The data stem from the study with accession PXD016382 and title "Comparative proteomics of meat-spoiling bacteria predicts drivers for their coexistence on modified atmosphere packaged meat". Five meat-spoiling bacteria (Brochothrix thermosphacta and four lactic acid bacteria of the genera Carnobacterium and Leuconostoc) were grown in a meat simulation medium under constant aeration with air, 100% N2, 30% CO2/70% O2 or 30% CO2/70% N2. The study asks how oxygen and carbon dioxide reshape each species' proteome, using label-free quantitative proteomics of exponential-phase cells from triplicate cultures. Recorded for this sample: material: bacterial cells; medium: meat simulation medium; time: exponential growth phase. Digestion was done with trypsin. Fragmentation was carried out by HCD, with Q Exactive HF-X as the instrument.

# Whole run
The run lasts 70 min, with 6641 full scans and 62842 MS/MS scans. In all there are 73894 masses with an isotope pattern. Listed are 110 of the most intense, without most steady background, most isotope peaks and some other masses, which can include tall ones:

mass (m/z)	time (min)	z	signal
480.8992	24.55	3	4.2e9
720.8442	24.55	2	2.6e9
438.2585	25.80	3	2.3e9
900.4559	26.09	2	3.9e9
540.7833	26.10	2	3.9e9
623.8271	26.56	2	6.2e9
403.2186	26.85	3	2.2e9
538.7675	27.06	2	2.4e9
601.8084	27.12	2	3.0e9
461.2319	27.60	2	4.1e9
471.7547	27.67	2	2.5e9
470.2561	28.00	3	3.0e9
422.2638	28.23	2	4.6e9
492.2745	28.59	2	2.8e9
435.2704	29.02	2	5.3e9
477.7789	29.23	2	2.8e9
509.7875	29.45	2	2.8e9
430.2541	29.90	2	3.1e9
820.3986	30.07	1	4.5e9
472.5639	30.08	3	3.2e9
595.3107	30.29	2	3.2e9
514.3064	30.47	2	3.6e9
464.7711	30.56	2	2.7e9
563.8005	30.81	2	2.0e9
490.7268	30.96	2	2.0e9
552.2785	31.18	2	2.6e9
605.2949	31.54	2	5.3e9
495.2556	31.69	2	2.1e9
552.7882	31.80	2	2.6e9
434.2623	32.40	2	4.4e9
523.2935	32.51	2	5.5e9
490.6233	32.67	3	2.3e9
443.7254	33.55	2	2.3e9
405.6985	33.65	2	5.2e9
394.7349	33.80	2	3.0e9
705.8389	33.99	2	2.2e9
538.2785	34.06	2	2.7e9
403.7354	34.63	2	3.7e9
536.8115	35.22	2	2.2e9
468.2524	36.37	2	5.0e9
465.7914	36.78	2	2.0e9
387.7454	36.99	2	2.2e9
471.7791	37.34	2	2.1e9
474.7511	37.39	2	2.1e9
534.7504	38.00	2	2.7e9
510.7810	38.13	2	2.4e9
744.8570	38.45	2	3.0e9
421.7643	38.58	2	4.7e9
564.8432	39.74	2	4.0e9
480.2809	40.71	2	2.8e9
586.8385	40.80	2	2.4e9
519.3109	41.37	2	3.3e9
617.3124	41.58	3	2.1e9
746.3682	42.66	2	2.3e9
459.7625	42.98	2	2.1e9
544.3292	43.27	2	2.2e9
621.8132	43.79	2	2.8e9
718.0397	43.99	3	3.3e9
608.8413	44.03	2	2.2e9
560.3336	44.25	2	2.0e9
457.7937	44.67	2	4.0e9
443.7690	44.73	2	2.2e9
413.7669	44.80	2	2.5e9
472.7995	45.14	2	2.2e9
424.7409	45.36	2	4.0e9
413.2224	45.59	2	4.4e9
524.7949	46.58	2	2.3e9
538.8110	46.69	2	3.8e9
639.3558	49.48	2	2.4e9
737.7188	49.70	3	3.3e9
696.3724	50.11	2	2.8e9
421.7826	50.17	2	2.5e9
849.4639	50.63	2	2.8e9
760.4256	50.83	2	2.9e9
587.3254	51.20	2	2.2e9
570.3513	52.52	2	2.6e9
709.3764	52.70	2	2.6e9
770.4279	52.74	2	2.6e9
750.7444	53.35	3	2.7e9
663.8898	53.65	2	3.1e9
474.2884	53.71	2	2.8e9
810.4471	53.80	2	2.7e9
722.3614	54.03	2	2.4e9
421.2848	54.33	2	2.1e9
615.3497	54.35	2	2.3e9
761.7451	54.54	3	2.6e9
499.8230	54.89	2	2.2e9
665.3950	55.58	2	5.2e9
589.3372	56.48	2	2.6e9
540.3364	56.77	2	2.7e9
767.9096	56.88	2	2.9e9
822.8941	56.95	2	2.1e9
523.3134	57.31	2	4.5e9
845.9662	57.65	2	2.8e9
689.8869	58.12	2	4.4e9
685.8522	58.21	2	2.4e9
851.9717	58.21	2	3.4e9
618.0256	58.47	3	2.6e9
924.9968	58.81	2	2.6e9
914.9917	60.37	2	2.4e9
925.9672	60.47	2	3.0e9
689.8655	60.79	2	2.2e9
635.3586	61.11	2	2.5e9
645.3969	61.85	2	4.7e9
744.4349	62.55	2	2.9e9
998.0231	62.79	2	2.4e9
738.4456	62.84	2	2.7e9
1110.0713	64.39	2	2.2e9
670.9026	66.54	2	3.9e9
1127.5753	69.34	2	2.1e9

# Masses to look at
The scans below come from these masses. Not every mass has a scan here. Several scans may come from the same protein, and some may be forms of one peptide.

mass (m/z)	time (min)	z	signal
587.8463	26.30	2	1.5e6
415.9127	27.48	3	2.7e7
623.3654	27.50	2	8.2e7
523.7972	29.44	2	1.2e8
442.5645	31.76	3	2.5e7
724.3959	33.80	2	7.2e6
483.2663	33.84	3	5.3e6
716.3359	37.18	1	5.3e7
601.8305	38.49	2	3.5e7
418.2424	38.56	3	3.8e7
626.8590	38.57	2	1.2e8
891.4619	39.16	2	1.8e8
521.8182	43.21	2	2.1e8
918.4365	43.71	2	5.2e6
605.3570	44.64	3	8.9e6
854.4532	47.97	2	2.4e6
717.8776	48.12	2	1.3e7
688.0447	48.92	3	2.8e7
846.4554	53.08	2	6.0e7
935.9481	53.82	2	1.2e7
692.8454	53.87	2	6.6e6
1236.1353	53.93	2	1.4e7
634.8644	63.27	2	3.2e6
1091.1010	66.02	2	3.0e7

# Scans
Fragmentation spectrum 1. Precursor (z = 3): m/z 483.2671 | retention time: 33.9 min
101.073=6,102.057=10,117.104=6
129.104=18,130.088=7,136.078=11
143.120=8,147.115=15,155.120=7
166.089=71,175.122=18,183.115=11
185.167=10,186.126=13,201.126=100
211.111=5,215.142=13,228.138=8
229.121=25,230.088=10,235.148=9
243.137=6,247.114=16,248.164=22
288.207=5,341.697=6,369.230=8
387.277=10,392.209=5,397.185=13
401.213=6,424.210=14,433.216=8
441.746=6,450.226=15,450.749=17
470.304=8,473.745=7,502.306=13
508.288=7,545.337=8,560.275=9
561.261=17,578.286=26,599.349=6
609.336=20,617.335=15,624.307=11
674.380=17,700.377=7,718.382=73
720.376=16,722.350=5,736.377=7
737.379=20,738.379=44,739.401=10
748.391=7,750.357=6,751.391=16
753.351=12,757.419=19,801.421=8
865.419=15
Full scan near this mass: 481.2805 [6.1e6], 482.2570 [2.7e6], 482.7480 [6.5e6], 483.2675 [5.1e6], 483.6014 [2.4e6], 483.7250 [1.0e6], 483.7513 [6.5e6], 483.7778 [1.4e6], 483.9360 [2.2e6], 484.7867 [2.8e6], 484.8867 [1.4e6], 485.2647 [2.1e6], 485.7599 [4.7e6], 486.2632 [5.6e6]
Putative peptide: KVEIETGIQSDTK (prob. 99%)
Peak labels:
  101.073 Imm-Q
  102.057 Imm-E
  129.104 y1-H2O
  130.088 y1-NH3
  147.115 y1
  248.164 y2
  341.697 b6-H2O²⁺
  450.226 y4
  470.304 b4
  560.275 y5-H2O
  561.261 y5-NH3
  578.286 y5
  599.349 b5
  748.391 y7
  757.419 b7
Probably co-isolated: VM[+15.9949]TDDVIR, charge 2, m/z 482.75; its peaks: y1 175.122, b2 247.114, y2 288.207, y3 387.277, y4 502.306, y5 617.335, y6 718.382, y7 865.419

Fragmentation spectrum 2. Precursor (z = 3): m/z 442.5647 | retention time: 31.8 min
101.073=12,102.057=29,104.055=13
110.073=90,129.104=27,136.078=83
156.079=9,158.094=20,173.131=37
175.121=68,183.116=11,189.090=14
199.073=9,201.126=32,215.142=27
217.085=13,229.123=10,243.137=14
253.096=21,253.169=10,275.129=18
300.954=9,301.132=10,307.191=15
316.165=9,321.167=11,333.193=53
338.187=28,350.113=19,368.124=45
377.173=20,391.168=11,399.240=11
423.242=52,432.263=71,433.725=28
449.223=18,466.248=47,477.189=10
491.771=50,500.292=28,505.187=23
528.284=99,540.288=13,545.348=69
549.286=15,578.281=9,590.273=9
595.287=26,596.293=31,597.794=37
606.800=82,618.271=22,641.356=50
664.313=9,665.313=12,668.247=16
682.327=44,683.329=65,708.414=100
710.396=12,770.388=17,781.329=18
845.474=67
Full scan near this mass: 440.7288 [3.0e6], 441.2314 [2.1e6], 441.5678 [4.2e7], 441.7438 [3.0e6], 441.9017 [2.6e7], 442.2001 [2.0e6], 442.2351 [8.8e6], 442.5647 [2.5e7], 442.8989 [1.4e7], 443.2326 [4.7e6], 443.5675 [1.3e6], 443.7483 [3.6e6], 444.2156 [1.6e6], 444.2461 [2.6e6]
Putative peptide: IDDHHYLVSAR (prob. 95%)
Peak labels:
  110.073 Imm-H
  136.078 Imm-Y
  158.094 y1-NH3
  175.121 y1
  201.126 a2
  229.123 b2
  253.096 int. DH
  275.129 int. HH
  301.132 int. HY
  316.165 y3-NH3
  333.193 y3
  368.124 int. DDH
  391.168 b6²⁺
  423.242 y7²⁺
  432.263 y4
  491.771 y8²⁺
  505.187 int. DDHH
  545.348 y5
  549.286 y9²⁺
  590.273 a5
  597.794 y10-H2O²⁺
  606.800 y10²⁺
  618.271 b5
  708.414 y6
  845.474 y7
Probably co-isolated: LREEISEQYR, charge 3, m/z 441.57; its peaks: y2 338.187, b3 399.240, y3 466.248, b4 528.284, y5 682.327

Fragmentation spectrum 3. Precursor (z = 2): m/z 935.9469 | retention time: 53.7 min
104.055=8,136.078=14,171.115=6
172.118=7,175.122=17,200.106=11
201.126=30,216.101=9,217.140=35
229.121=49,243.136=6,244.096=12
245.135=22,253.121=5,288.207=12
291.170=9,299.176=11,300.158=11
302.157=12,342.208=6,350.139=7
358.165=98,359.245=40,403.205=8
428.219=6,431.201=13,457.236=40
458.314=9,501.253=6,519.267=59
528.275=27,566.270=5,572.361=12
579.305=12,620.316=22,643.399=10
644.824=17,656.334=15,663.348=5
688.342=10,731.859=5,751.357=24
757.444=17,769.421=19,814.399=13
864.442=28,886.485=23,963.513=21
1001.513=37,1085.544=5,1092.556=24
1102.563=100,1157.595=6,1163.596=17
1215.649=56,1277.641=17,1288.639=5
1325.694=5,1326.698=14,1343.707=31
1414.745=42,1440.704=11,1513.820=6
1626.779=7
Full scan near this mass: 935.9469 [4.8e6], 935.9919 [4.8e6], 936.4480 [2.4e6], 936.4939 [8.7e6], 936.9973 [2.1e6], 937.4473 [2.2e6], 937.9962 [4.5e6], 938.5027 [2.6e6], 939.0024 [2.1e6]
Putative peptide: MLGEYNAEVIMTPMGSK (prob. 90%)
Peak labels:
  104.055 Imm-M
  136.078 Imm-Y
  217.140 a2
  245.135 b2
  291.170 y3
  300.158 int. LGE
  302.157 b3
  342.208 int. EVI
  350.139 int. GEY
  403.205 a4
  431.201 b4
  501.253 y5-H2O
  519.267 y5
  620.316 y6
  751.357 y7
  864.442 y8
  963.513 y9
  1092.556 y10
  1163.596 y11
  1277.641 y12
  1440.704 y13
  1626.779 y15
Probably co-isolated: DLEVAQLTDENANVALR, charge 2, m/z 935.99; its peaks: y1 175.122, b2 229.121, y2 288.207, b3 358.165, y3 359.245, b4 457.236, y4 458.314, b5 528.275, y5 572.361, y6 643.399, b6 656.334, y7 757.444, b7 769.421, y8 886.485, y9 1001.513, y10 1102.563, y11 1215.649, y12 1343.707, y13 1414.745, y14 1513.820

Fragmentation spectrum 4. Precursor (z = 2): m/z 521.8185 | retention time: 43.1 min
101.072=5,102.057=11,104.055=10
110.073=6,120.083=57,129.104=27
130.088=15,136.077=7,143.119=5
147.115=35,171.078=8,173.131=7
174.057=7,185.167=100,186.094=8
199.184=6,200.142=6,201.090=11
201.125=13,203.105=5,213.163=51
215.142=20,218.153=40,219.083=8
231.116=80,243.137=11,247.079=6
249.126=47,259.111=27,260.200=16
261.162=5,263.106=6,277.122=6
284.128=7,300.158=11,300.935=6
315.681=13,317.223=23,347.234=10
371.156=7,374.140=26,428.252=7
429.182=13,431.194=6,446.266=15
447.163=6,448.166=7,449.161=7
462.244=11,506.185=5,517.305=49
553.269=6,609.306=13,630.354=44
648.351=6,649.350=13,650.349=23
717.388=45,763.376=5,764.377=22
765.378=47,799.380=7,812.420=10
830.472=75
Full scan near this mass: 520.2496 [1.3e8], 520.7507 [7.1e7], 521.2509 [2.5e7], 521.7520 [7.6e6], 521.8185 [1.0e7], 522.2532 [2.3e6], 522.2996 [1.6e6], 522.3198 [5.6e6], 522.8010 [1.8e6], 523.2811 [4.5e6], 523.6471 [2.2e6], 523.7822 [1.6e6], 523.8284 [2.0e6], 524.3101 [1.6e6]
Putative peptide: VIISPADSLK (prob. 99%)
Peak labels:
  129.104 y1-H2O
  130.088 y1-NH3
  147.115 y1
  185.167 a2
  213.163 b2
  260.200 y2
  284.128 int. PAD
  315.681 y6²⁺
  347.234 y3
  630.354 y6
  717.388 y7
  830.472 y8
Probably co-isolated: EFDMAEVAK, charge 2, m/z 520.25; its peaks: y2 218.153, b2 277.122, y3 317.223, y4 446.266, y5 517.305, y6 648.351, y7 763.376

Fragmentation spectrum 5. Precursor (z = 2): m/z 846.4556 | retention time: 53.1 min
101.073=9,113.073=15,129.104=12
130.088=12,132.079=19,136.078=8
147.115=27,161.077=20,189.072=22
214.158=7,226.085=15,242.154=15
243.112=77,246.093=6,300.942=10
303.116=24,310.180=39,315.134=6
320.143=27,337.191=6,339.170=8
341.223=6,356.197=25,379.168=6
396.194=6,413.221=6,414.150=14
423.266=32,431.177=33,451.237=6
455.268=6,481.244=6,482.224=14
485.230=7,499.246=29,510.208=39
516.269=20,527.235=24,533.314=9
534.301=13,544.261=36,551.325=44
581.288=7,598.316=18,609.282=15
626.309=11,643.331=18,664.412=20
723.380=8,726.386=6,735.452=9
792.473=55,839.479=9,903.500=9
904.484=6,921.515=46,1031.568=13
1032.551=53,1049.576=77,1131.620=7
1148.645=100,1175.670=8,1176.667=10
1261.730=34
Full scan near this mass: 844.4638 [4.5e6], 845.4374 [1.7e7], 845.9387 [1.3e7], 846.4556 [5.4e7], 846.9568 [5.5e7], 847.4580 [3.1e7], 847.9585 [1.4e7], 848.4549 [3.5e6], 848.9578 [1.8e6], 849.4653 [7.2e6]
Putative peptide: GMNQLVQEGAIQLYK (prob. 99%)
Peak labels:
  101.073 Imm-Q
  129.104 y1-H2O
  130.088 y1-NH3
  136.078 Imm-Y
  147.115 y1
  161.077 a2
  189.072 b2
  214.158 int. QL-CO
  242.154 int. QL
  243.112 int. NQ
  246.093 int. MN
  303.116 b3
  310.180 y2
  315.134 int. QEG
  341.223 int. QLV
  356.197 int. NQL
  414.150 b4-NH3
  423.266 y3
  431.177 b4
  455.268 int. NQLV
  516.269 a5
  527.235 b5-NH3
  533.314 y4-H2O
  534.301 y4-NH3
  544.261 b5
  551.325 y4
  626.309 b6-NH3
  643.331 b6
  664.412 y5
  735.452 y6
  792.473 y7
  903.500 y8-H2O
  904.484 y8-NH3
  921.515 y8
  1031.568 y9-H2O
  1032.551 y9-NH3
  1049.576 y9
  1131.620 y10-NH3
  1148.645 y10
  1261.730 y11

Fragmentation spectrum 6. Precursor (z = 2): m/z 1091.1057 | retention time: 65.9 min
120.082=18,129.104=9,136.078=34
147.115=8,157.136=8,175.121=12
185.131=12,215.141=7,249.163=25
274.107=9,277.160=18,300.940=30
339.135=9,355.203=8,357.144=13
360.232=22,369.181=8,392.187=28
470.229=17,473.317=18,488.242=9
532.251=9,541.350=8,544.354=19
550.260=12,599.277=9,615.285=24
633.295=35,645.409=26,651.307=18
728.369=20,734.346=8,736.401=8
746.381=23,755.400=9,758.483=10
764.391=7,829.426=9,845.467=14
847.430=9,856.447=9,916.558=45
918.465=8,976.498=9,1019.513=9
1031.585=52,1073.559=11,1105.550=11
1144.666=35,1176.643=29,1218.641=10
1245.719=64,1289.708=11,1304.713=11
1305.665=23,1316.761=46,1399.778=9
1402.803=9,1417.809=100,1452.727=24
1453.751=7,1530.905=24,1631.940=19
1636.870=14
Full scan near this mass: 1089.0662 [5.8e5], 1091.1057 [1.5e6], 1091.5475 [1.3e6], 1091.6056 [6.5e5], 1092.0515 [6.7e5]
Putative peptide: YLDGTTITATIDGTITALNVK (prob. 99%)
Peak labels:
  129.104 y1-H2O
  136.078 Imm-Y
  147.115 y1
  157.136 int. AL-CO
  185.131 int. AL
  215.141 int. TI
  249.163 a2
  274.107 int. DGT
  277.160 b2
  360.232 y3
  392.187 b3
  473.317 y4
  532.251 b5-H2O
  544.354 y5
  550.260 b5
  633.295 b6-H2O
  645.409 y6
  651.307 b6
  736.401 a7
  746.381 b7-H2O
  758.483 y7
  764.391 b7
  847.430 b8-H2O
  916.558 y9
  918.465 b9-H2O
  1019.513 b10-H2O
  1031.585 y10
  1144.666 y11
  1245.719 y12
  1316.761 y13
  1417.809 y14
  1530.905 y15
  1631.940 y16

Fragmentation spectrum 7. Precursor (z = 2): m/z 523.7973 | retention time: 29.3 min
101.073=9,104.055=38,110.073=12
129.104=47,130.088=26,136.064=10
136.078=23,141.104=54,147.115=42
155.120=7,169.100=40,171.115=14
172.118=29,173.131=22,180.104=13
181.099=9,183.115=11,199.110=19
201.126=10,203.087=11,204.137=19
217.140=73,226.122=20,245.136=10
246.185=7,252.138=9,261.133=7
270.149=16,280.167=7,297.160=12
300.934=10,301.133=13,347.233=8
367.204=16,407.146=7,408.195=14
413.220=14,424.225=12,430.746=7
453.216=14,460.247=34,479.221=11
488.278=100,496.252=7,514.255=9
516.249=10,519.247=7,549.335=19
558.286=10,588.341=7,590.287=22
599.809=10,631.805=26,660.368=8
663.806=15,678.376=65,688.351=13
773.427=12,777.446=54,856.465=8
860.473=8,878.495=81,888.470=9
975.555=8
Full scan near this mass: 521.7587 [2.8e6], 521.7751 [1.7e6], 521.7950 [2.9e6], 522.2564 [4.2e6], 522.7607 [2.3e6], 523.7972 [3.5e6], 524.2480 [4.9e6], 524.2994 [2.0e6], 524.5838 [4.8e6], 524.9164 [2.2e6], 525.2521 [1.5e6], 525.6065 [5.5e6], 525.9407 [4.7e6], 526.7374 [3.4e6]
Putative peptide: APTVETTTVK (prob. 99%)
Peak labels:
  129.104 y1-H2O
  130.088 y1-NH3
  141.104 a2
  147.115 y1
  169.100 b2
  171.115 int. PT-CO
  173.131 int. TV-CO
  181.099 int. PT-H2O
  183.115 int. TV-H2O
  199.110 int. PT
  201.126 int. TV
  246.185 y2
  252.138 b3-H2O
  270.149 b3
  347.233 y3
  430.746 y8-H2O²⁺
  488.278 y9²⁺
  549.335 y5
  660.368 y6-H2O
  678.376 y6
  777.446 y7
  878.495 y8
  975.555 y9

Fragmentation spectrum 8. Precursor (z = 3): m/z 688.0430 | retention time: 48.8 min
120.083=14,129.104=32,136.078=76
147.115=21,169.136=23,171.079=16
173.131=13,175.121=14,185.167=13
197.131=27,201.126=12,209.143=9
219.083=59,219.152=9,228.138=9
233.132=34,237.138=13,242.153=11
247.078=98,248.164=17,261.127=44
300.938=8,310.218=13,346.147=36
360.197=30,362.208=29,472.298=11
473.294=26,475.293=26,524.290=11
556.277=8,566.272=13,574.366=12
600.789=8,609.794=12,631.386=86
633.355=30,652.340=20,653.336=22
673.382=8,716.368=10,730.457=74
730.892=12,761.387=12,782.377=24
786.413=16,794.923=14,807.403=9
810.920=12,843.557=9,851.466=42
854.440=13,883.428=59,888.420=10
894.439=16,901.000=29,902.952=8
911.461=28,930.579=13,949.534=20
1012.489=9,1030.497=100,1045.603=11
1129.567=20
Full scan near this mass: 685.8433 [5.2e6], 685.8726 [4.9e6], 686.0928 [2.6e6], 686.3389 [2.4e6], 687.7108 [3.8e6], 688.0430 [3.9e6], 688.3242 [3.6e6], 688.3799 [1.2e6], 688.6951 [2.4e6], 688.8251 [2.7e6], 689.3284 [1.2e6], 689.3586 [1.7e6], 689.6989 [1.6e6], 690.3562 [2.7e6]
Putative peptide: YPVIQDGDKDSIVGVINTK picked at isotope +1 (prob. 99%)
Peak labels:
  129.104 y1-H2O
  136.078 Imm-Y
  147.115 y1
  169.136 int. PV-CO
  173.131 int. SI-CO
  197.131 int. PV
  201.126 int. SI
  228.138 int. IN
  233.132 a2
  242.153 int. IQ
  248.164 y2
  261.127 b2
  310.218 int. PVI
  360.197 b3
  362.208 y3
  475.293 y4
  566.272 b10²⁺
  574.366 y5
  600.789 b11-H2O²⁺
  609.794 b11²⁺
  631.386 y6
  633.355 y18³⁺
  673.382 y13²⁺
  716.368 b6
  730.457 y7
  730.892 y14²⁺
  786.413 y15-NH3²⁺
  794.923 y15²⁺
  851.466 y16²⁺
  888.420 b8
  901.000 y17²⁺
  930.579 y9
  949.534 y18²⁺
  1045.603 y10

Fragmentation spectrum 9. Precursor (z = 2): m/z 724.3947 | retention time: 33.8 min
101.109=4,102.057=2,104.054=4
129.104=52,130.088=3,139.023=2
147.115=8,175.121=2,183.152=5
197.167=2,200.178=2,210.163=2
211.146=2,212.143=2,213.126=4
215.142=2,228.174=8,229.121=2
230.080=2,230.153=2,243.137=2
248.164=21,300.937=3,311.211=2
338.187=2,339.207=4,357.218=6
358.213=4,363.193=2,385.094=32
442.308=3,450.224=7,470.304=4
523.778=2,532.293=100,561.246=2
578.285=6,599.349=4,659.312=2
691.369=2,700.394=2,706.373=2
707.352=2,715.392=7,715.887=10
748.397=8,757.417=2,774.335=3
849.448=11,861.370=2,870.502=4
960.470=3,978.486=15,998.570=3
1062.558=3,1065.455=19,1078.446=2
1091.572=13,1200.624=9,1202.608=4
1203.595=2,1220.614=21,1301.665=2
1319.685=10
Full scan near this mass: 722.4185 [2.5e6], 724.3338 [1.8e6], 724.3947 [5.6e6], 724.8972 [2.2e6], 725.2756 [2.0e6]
The same neutral mass as scan 1, at another charge and at about the same time. Shared peaks include scan 1's b4, b5, b7, y1, y2, y4, y5 and y7.
Putative peptide: KVEIETGIQSDTK (prob. 99%)
Peak labels:
  101.109 a1
  102.057 Imm-E
  129.104 y1-H2O
  130.088 y1-NH3
  147.115 y1
  200.178 a2
  210.163 b2-H2O
  211.146 b2-NH3
  215.142 int. EI-CO
  228.174 b2
  229.121 int. VE
  230.153 y2-H2O
  243.137 int. EI
  248.164 y2
  339.207 b3-H2O
  357.218 b3
  363.193 y3
  442.308 a4
  450.224 y4
  470.304 b4
  578.285 y5
  599.349 b5
  691.369 y6
  700.394 b6
  715.392 precursor-H2O²⁺
  715.887 precursor-NH3²⁺
  748.397 y7
  757.417 b7
  849.448 y8
  870.502 b8
  960.470 y9-H2O
  978.486 y9
  998.570 b9
  1091.572 y10
  1200.624 b11
  1202.608 y11-H2O
  1203.595 y11-NH3
  1220.614 y11
  1301.665 b12
  1319.685 y12

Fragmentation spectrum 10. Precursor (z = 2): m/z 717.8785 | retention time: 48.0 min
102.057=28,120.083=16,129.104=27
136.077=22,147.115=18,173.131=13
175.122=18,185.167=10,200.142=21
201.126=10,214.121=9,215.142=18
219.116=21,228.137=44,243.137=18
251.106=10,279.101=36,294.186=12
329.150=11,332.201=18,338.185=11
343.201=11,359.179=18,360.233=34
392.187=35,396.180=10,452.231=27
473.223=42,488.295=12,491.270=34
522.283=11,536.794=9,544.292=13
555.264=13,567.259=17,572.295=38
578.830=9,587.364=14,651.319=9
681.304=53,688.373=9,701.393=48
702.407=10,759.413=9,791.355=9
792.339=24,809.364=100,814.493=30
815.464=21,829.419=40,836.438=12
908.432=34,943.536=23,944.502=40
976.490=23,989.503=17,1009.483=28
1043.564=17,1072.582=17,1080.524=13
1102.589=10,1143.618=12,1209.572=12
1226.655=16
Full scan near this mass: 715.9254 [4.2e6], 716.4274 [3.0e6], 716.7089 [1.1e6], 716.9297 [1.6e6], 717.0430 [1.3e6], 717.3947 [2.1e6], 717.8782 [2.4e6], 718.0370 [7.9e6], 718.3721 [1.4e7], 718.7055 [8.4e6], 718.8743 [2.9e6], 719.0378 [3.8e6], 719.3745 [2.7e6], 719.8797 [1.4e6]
Putative peptide: YDLVEGDHIVFK (prob. 99%)
Peak labels:
  102.057 Imm-E
  120.083 Imm-F
  129.104 y1-H2O
  136.077 Imm-Y
  147.115 y1
  251.106 a2
  279.101 b2
  294.186 y2
  392.187 b3
  522.283 y9²⁺
  578.830 y10²⁺
  944.502 y8
  1043.564 y9
Probably co-isolated: KPYVVNIEEATVQNDNYR, charge 3, m/z 718.04; its peaks: y1 175.122, y2 338.185, y3 452.231, b4 488.295, y4 567.259, b5 587.364, y5 681.304, y6 809.364, b7 814.493, y7 908.432, b8 943.536, y8 1009.483, b9 1072.582, y9 1080.524, b10 1143.618, y10 1209.572

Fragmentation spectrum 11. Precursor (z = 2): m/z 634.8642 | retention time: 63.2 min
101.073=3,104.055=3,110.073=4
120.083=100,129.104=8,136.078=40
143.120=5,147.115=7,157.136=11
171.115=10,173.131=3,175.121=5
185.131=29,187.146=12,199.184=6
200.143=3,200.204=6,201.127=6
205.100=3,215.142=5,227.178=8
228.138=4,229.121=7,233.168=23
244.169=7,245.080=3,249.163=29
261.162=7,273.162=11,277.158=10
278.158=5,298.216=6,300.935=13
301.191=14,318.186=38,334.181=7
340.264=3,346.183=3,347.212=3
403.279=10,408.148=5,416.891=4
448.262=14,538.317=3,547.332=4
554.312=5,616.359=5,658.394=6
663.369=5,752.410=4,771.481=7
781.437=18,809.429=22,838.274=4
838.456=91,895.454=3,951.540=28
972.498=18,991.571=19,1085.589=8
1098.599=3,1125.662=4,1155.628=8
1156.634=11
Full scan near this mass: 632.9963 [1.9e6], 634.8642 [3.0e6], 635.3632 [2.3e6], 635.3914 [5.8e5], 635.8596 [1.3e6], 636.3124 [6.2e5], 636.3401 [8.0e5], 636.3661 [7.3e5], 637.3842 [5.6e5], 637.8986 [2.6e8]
Putative peptide: LGFIGFSVFGPK (prob. 99%)
Peak labels:
  120.083 Imm-F
  129.104 y1-H2O
  143.120 a2
  147.115 y1
  171.115 b2
  205.100 int. GF
  233.168 int. FI-CO
  244.169 y2
  261.162 int. FI
  301.191 y3
  318.186 b3
  334.181 int. FSV
  448.262 y4
  547.332 y5
  616.359 y6-H2O
  781.437 y7
  838.456 y8
  951.540 y9
  1155.628 y11
  1156.634 y11 iso1

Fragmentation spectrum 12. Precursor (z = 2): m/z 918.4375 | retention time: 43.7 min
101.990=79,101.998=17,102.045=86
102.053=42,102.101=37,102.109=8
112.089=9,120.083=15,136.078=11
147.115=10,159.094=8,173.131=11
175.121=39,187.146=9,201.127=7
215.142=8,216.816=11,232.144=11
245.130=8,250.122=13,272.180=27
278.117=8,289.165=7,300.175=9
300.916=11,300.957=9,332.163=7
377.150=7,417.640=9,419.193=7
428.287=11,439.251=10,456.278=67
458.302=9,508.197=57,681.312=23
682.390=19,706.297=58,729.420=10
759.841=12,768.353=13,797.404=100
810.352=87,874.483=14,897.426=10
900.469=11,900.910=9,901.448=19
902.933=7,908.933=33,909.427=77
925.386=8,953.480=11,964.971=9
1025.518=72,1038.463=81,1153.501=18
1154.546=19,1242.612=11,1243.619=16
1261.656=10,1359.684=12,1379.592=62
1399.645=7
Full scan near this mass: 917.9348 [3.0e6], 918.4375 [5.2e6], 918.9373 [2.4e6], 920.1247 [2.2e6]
Putative peptide: WIRPEDLDENMSSSR picked at isotope +1 (prob. 99%)
Peak labels:
  112.089 Imm-R-NH3
  159.094 Imm-W
  175.121 y1
  245.130 y2-NH3
  272.180 a2
  300.175 b2
  332.163 y3-NH3
  419.193 y4-NH3
  428.287 a3
  439.251 b3-NH3
  456.278 b3
  681.312 y6
  759.841 y13-NH3²⁺
  768.353 y13²⁺
  797.404 b6
  810.352 y7
  908.933 precursor-H2O²⁺
  909.427 precursor-NH3²⁺
  925.386 y8
  1025.518 b8
  1038.463 y9
  1153.501 y10
  1379.592 y12
  1399.645 b11

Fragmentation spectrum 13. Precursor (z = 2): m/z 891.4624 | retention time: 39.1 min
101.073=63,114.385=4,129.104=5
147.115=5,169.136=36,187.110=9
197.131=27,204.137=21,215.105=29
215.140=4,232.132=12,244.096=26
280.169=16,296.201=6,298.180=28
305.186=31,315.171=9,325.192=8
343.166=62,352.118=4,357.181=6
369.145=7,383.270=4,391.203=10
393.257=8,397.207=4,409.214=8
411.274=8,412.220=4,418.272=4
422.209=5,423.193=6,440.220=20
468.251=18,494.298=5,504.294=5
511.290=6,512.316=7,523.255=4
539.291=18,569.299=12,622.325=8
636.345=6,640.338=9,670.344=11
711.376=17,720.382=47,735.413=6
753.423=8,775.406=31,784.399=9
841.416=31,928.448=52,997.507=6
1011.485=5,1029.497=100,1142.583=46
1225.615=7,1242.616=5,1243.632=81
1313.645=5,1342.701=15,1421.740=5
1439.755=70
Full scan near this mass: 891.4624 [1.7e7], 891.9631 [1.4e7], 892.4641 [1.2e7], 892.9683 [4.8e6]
Putative peptide: VDQPVTLTSGNTTYTGK (prob. 99%)
Peak labels:
  101.073 Imm-Q
  129.104 y1-H2O
  147.115 y1
  169.136 int. PV-CO
  187.110 a2
  197.131 int. PV
  204.137 y2
  215.105 b2
  215.140 int. TL
  280.169 int. PVT-H2O
  298.180 int. PVT
  305.186 y3
  315.171 a3
  325.192 int. QPV
  343.166 b3
  422.209 b4-H2O
  423.193 b4-NH3
  440.220 b4
  468.251 y4
  512.316 int. PVTLT
  539.291 b5
  569.299 y5
  622.325 b6-H2O
  640.338 b6
  670.344 y6
  711.376 y14-H2O²⁺
  720.382 y14²⁺
  735.413 b7-H2O
  753.423 b7
  775.406 y15-H2O²⁺
  784.399 y7
  841.416 y8
  928.448 y9
  1011.485 y10-H2O
  1029.497 y10
  1142.583 y11
  1225.615 y12-H2O
  1243.632 y12
  1342.701 y13
  1421.740 y14-H2O
  1439.755 y14
Probably co-isolated: GGEIIASGTPEEVANNPK, charge 2, m/z 891.96; its peaks: b3 244.096, b4 357.181, y9 997.507, y12 1242.616, y13 1313.645

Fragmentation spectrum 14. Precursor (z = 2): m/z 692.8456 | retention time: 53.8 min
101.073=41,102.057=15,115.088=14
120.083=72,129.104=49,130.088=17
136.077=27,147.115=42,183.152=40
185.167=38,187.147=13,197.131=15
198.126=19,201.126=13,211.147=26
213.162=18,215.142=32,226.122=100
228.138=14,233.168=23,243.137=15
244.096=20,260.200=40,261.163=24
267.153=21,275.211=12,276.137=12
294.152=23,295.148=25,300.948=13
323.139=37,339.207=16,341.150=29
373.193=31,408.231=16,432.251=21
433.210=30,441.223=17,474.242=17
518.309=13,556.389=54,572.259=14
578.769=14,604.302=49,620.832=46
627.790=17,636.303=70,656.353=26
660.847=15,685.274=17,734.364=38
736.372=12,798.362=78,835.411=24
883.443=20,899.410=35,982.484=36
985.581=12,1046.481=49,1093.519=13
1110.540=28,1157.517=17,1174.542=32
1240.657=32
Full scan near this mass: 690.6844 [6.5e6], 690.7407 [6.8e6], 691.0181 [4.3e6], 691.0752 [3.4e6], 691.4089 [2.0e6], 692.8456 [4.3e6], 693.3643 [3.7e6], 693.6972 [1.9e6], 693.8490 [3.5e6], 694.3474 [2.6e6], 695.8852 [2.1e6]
Putative peptide: LPQFTPEMFM[+15.9949]K (prob. 99%)
Peak labels:
  101.073 Imm-Q
  102.057 Imm-E
  120.083 Imm-F
  129.104 y1-H2O
  130.088 y1-NH3
  147.115 y1
  183.152 a2
  211.147 b2
  294.152 y2
  339.207 b3
  373.193 int. PQF
  441.223 y3
  474.242 int. PQFT
  572.259 y4
  578.769 y9-H2O²⁺
  604.302 y10-CH4SO²⁺
  627.790 y10-NH3²⁺
  636.303 y10²⁺
  660.847 precursor-CH4SO²⁺
  734.364 y6-CH4SO
  798.362 y6
  835.411 y7-CH4SO
  899.410 y7
  982.484 y8-CH4SO
  1046.481 y8
  1110.540 y9-CH4SO
  1157.517 y9-NH3
  1174.542 y9

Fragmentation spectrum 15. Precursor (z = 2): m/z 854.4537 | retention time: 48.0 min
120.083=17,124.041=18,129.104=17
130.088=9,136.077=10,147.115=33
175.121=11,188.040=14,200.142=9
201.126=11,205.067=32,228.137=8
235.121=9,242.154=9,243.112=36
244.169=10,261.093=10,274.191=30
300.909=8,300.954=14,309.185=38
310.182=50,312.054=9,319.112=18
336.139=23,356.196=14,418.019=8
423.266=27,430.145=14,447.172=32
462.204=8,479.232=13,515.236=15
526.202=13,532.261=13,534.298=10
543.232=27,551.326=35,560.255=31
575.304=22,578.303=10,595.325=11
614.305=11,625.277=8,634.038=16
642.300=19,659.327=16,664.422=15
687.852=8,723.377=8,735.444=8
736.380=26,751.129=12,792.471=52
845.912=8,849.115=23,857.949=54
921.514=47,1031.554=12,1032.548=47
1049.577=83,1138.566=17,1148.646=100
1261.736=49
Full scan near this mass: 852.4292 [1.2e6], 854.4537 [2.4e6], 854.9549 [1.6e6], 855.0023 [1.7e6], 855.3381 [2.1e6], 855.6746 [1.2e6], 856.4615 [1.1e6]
Relative to scan 5, the neutral mass is about 16.00 Da heavier. The peaks in common include that scan's y3, y4, y6, y7, y8, y9, y10 and y11. Shifted by that mass: scan 5's b2 to 205.067, b3 to 319.112, b4 to 447.172, b5 to 560.255, b6 to 659.327.
Putative peptide: GM[+15.9949]NQLVQEGAIQLYK (prob. 99%)
Peak labels:
  129.104 y1-H2O
  130.088 y1-NH3
  136.077 Imm-Y
  147.115 y1
  200.142 int. VQ-CO
  205.067 b2
  228.137 int. VQ
  242.154 int. QL
  243.112 int. NQ
  310.182 y2
  319.112 b3
  356.196 int. NQL
  423.266 y3
  430.145 b4-NH3
  447.172 b4
  532.261 a5
  534.298 y4-NH3
  543.232 b5-NH3
  551.326 y4
  560.255 b5
  595.325 b6-CH4SO
  642.300 b6-NH3
  659.327 b6
  735.444 y6
  792.471 y7
  921.514 y8
  1032.548 y9-NH3
  1049.577 y9
  1148.646 y10
  1261.736 y11

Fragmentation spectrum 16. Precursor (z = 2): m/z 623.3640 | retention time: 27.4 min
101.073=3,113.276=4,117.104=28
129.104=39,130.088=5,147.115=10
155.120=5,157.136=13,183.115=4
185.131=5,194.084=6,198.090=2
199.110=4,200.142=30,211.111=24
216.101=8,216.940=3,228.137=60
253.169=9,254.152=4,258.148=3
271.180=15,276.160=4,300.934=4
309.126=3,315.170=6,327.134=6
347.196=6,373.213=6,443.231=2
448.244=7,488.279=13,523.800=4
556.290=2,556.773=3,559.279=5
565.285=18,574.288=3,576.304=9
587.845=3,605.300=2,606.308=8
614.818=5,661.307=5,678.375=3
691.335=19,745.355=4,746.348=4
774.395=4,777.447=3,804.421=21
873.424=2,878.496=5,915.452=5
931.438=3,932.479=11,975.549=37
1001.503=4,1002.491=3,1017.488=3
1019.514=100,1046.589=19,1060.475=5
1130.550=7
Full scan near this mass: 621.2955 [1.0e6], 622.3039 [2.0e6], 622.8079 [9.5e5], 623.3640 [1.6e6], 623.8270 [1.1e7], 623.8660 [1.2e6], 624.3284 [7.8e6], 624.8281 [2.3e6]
Compared with scan 7, the neutral mass is about 199.13 Da heavier. The peaks in common include scan 7's y1, y6, y7, y8, y9 and y9²⁺.
Putative peptide: AKAPTVETTTVK (prob. 99%)
Peak labels:
  129.104 y1-H2O
  130.088 y1-NH3
  147.115 y1
  183.115 b2-NH3
  200.142 b2
  253.169 b3-H2O
  254.152 b3-NH3
  271.180 b3
  488.279 y9²⁺
  523.800 y10²⁺
  587.845 y11²⁺
  678.375 y6
  777.447 y7
  878.496 y8
  975.549 y9
  1046.589 y10
Probably co-isolated: VQSQLDQTAEK, charge 2, m/z 623.83; its peaks: b2 228.137, y2 276.160, b3 315.170, y3 347.196, b4 443.231, y4 448.244, y5 576.304, y6 691.335, y7 804.421, y8 932.479, y9 1019.514

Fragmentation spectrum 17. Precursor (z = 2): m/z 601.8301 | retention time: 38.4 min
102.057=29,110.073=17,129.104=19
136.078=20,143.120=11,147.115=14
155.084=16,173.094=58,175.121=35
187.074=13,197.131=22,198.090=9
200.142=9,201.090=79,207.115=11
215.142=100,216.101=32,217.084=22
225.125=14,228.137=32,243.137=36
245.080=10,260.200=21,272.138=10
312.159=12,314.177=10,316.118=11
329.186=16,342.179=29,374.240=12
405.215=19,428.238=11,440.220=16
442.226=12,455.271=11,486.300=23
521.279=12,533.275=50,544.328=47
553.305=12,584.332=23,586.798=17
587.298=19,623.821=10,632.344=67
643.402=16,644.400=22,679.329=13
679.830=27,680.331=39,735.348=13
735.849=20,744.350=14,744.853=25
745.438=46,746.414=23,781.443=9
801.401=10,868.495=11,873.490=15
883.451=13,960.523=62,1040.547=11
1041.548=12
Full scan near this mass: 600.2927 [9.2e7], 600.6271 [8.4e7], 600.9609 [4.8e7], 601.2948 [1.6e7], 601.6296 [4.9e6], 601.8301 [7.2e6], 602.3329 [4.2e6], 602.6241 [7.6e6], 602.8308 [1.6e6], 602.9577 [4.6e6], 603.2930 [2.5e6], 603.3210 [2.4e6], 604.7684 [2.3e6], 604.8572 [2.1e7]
Putative peptide: EISQLVQTER (prob. 99%)
Peak labels:
  102.057 a1
  175.121 y1
  215.142 a2
  225.125 b2-H2O
  243.137 b2
  312.159 b3-H2O
  329.186 int. ISQ
  405.215 y3
  428.238 y7-H2O²⁺
  440.220 b4-H2O
  533.275 y4
  553.305 b5-H2O
  632.344 y5
  873.490 y7
  960.523 y8

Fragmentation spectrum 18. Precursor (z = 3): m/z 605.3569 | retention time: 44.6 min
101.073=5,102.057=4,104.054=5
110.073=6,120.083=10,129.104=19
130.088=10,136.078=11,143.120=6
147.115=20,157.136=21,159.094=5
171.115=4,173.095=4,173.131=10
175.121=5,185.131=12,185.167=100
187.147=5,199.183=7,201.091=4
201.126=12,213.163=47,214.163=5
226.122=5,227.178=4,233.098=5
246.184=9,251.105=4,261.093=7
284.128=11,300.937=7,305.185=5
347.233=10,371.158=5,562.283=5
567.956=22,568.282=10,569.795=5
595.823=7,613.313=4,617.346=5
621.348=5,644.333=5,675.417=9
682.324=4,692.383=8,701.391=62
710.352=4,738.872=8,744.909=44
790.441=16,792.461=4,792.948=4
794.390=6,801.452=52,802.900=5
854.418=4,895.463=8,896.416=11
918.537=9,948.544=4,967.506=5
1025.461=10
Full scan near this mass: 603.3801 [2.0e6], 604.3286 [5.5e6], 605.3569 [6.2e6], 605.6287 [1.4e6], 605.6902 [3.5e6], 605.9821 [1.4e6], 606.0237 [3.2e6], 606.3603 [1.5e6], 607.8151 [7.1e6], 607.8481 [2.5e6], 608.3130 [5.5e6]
Relative to scan 4, the neutral mass is about 771.43 Da heavier. Recurring here: that scan's b2 and y1. Moved by the same mass, divided by the ion's charge: scan 4's y6²⁺ to 701.391 (y14²⁺ here).
Putative peptide: VIISPADSLKN[+0.9840]GTAVTVK (prob. 98%)
Peak labels:
  129.104 y1-H2O
  130.088 y1-NH3
  143.120 int. AV-CO
  147.115 y1
  171.115 int. AV
  173.095 int. TA
  173.131 int. IS-CO
  185.167 a2
  199.183 int. II-CO
  201.126 int. IS
  213.163 b2
  227.178 int. II
  246.184 y2
  284.128 int. PAD
  347.233 y3
  371.158 int. SPAD
  617.346 y12²⁺
  675.417 y7
  692.383 y14-H2O²⁺
  701.391 y14²⁺
  744.909 y15²⁺
  790.441 y8
  801.452 y16²⁺
  918.537 y9

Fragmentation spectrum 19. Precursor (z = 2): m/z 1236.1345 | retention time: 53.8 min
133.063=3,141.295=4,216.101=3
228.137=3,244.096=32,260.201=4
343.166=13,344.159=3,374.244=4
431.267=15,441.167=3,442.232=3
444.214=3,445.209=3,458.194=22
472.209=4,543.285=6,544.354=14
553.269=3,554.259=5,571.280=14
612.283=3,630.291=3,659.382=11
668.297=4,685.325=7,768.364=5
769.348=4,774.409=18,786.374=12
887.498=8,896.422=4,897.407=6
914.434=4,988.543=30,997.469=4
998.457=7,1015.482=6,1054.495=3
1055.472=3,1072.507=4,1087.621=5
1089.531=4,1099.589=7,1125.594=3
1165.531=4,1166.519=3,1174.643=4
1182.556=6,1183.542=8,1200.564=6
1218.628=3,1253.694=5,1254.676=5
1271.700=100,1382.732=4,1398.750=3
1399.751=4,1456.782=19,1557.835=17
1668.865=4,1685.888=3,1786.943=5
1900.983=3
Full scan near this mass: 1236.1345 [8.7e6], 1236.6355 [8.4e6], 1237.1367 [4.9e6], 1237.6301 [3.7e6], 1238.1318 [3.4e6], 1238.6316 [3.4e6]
Putative peptide: DQVDLNTQTGQPSVTIDDLGNLK (prob. 95%)
Peak labels:
  216.101 a2
  228.137 int. QV
  244.096 b2
  260.201 y2
  343.166 b3
  344.159 int. NTQ
  374.244 y3
  431.267 y4
  441.167 b4-NH3
  442.232 int. VDLN
  444.214 int. DLNT
  445.209 int. NTQT
  458.194 b4
  543.285 a5
  544.354 y5
  553.269 b5-H2O
  571.280 b5
  659.382 y6
  668.297 b6-NH3
  685.325 b6
  768.364 b7-H2O
  769.348 b7-NH3
  774.409 y7
  786.374 b7
  887.498 y8
  896.422 b8-H2O
  897.407 b8-NH3
  914.434 b8
  988.543 y9
  997.469 b9-H2O
  998.457 b9-NH3
  1015.482 b9
  1054.495 b10-H2O
  1055.472 b10-NH3
  1072.507 b10
  1087.621 y10
  1174.643 y11
  1182.556 b11-H2O
  1183.542 b11-NH3
  1200.564 b11
  1253.694 y12-H2O
  1254.676 y12-NH3
  1271.700 y12
  1382.732 y13-NH3
  1399.751 y13
  1456.782 y14
  1557.835 y15
  1668.865 y16-NH3
  1685.888 y16
  1786.943 y17
  1900.983 y18

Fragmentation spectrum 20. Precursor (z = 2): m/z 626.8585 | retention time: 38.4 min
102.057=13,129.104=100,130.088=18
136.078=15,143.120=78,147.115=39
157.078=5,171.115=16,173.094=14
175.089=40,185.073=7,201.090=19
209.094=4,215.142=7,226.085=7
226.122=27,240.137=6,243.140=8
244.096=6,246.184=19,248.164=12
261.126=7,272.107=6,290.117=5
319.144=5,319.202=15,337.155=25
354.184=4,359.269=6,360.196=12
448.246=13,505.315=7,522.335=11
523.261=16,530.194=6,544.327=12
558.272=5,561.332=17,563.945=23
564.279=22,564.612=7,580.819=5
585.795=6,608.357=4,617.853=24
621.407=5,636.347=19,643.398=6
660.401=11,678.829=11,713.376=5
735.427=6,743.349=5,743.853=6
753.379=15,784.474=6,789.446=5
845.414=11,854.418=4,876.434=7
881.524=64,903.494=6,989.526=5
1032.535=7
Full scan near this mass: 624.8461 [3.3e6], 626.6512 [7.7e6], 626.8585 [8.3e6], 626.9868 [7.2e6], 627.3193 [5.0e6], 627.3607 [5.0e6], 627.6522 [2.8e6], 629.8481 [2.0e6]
Putative peptide: ENKPYVYIVK (prob. 99%)
Peak labels:
  102.057 a1
  129.104 y1-H2O
  130.088 y1-NH3
  136.078 Imm-Y
  147.115 y1
  226.085 b2-H2O
  244.096 b2
  246.184 y2
  354.184 b3-H2O
  359.269 y3
  360.196 int. PYV
  505.315 y8²⁺
  522.335 y4
  523.261 int. PYVY
  617.853 precursor-H2O²⁺
  621.407 y5
  636.347 int. PYVYI
  713.376 b6-H2O
  784.474 y6
  876.434 b7-H2O
  881.524 y7
  989.526 b8-H2O

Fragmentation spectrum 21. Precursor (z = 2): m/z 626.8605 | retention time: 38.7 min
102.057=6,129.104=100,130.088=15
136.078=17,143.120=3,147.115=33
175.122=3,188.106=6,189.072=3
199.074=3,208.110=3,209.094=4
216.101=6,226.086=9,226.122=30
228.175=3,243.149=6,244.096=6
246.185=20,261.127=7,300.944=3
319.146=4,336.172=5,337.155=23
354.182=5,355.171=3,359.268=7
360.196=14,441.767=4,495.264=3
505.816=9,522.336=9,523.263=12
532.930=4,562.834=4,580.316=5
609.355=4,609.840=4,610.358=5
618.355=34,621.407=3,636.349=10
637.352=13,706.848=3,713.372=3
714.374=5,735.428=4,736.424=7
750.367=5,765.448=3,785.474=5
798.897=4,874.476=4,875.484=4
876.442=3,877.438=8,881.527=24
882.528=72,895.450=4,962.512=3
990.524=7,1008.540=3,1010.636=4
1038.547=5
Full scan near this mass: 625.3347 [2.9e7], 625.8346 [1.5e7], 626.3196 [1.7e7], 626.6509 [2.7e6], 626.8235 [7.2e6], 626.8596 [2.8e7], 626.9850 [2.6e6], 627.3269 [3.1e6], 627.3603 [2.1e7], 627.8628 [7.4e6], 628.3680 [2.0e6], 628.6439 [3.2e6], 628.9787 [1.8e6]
Same precursor as scan 20 and at about the same time. The peaks in common include scan 20's b2, y1, y2, y3, y4, y5 and y7.
Putative peptide: ENKPYVYIVK (prob. 99%)
Peak labels:
  102.057 a1
  129.104 y1-H2O
  130.088 y1-NH3
  136.078 Imm-Y
  147.115 y1
  216.101 a2
  226.086 b2-H2O
  228.175 y2-H2O
  244.096 b2
  246.185 y2
  354.182 b3-H2O
  359.268 y3
  360.196 int. PYV
  495.264 b8-H2O²⁺
  522.336 y4
  523.263 int. PYVY
  621.407 y5
  636.349 int. PYVYI
  713.372 b6-H2O
  876.442 b7-H2O
  881.527 y7

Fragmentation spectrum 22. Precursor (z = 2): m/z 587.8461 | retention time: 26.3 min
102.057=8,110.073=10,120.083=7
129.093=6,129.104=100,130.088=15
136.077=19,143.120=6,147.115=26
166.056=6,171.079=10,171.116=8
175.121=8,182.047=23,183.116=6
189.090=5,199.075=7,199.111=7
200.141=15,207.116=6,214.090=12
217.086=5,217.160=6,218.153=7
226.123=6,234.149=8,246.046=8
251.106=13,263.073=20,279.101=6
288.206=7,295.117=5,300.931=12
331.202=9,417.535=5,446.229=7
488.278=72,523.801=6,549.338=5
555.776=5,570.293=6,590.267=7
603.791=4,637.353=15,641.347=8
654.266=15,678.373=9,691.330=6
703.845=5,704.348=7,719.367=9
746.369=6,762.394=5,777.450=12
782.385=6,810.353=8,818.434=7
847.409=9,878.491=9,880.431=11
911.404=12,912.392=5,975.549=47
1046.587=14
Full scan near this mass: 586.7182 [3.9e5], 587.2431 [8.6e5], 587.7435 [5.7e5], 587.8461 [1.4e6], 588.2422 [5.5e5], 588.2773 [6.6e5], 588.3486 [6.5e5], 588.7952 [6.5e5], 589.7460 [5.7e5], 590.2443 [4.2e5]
Compared with scan 16, this peptide measures about 71.04 Da lighter. Shared peaks include scan 16's y1, y6, y7, y8, y9, y9²⁺, y10 and y10²⁺. Moved by the same mass: that scan's b3 to 200.141 (b2 here).
Putative peptide: KAPTVETTTVK (prob. 99%)
Peak labels:
  102.057 Imm-E
  129.104 y1-H2O
  130.088 y1-NH3
  147.115 y1
  183.116 b2-NH3
  200.141 b2
  488.278 y9²⁺
  523.801 y10²⁺
  549.338 y5
  678.373 y6
  777.450 y7
  878.491 y8
  975.549 y9
  1046.587 y10

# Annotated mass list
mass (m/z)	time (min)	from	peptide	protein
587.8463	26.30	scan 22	KAPTVETTTVK	HlyD family efflux transporter periplasmic adaptor subunit (A0AAW9JQ85)
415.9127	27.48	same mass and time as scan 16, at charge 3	AKAPTVETTTVK	HlyD family efflux transporter periplasmic adaptor subunit (A0AAW9JQ85)
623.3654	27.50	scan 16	AKAPTVETTTVK	HlyD family efflux transporter periplasmic adaptor subunit (A0AAW9JQ85)
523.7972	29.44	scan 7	APTVETTTVK	HlyD family efflux transporter periplasmic adaptor subunit (A0AAW9JQ85)
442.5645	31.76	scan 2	IDDHHYLVSAR	Hemolysin family protein (A0AAW9JWR3)
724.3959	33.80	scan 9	KVEIETGIQSDTK	HlyD family efflux transporter periplasmic adaptor subunit (A0AAW9JQ85)
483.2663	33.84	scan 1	KVEIETGIQSDTK	HlyD family efflux transporter periplasmic adaptor subunit (A0AAW9JQ85)
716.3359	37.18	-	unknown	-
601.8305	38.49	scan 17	EISQLVQTER	Hemolysin family protein (A0AAW9JWR3)
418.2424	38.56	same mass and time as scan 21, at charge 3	ENKPYVYIVK	HlyD family efflux transporter periplasmic adaptor subunit (A0AAW9JQ85)
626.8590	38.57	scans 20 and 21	ENKPYVYIVK	HlyD family efflux transporter periplasmic adaptor subunit (A0AAW9JQ85)
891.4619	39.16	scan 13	VDQPVTLTSGNTTYTGK	HlyD family efflux transporter periplasmic adaptor subunit (A0AAW9JQ85)
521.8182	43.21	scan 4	VIISPADSLK	HlyD family efflux transporter periplasmic adaptor subunit (A0AAW9JQ85)
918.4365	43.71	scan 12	WIRPEDLDENMSSSR picked at isotope +1	prfC
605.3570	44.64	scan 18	VIISPADSLKN[+0.9840]GTAVTVK	HlyD family efflux transporter periplasmic adaptor subunit (A0AAW9JQ85)
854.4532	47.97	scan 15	GM[+15.9949]NQLVQEGAIQLYK	prfC
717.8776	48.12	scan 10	YDLVEGDHIVFK	Hemolysin family protein (A0AAW9JWR3)
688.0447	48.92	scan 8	YPVIQDGDKDSIVGVINTK picked at isotope +1	Hemolysin family protein (A0AAW9JWR3)
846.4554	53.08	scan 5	GMNQLVQEGAIQLYK	prfC
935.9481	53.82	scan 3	MLGEYNAEVIMTPMGSK	prfC
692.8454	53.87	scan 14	LPQFTPEMFM[+15.9949]K	prfC
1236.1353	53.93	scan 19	DQVDLNTQTGQPSVTIDDLGNLK	HlyD family efflux transporter periplasmic adaptor subunit (A0AAW9JQ85)
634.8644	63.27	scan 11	LGFIGFSVFGPK	HlyD family efflux transporter periplasmic adaptor subunit (A0AAW9JQ85)
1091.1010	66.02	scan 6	YLDGTTITATIDGTITALNVK	HlyD family efflux transporter periplasmic adaptor subunit (A0AAW9JQ85)

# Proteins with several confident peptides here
- Scans 1, 4, 6, 7, 9, 11, 13, 16, 18, 19, 20, 21 and 22: 11 peptides of HlyD family efflux transporter periplasmic adaptor subunit (RAK27_02255, A0AAW9JQ85). These scans cover residues 16-27, 30-41, 89-109, 111-133, 148-164, 229-238, 244-256 and 269-286 of its 286 residues.
- Scans 2, 8, 10 and 17: 4 peptides of Hemolysin family protein (RAK27_15565, A0AAW9JWR3). These scans cover residues 238-247, 251-269, 361-371 and 402-413 of its 452 residues.
- Scans 3, 5, 12, 14 and 15: 4 peptides of Peptide chain release factor 3 (prfC, A0AAW9K0V8). These scans cover residues 391-401, 416-430, 454-470 and 474-488 of its 525 residues.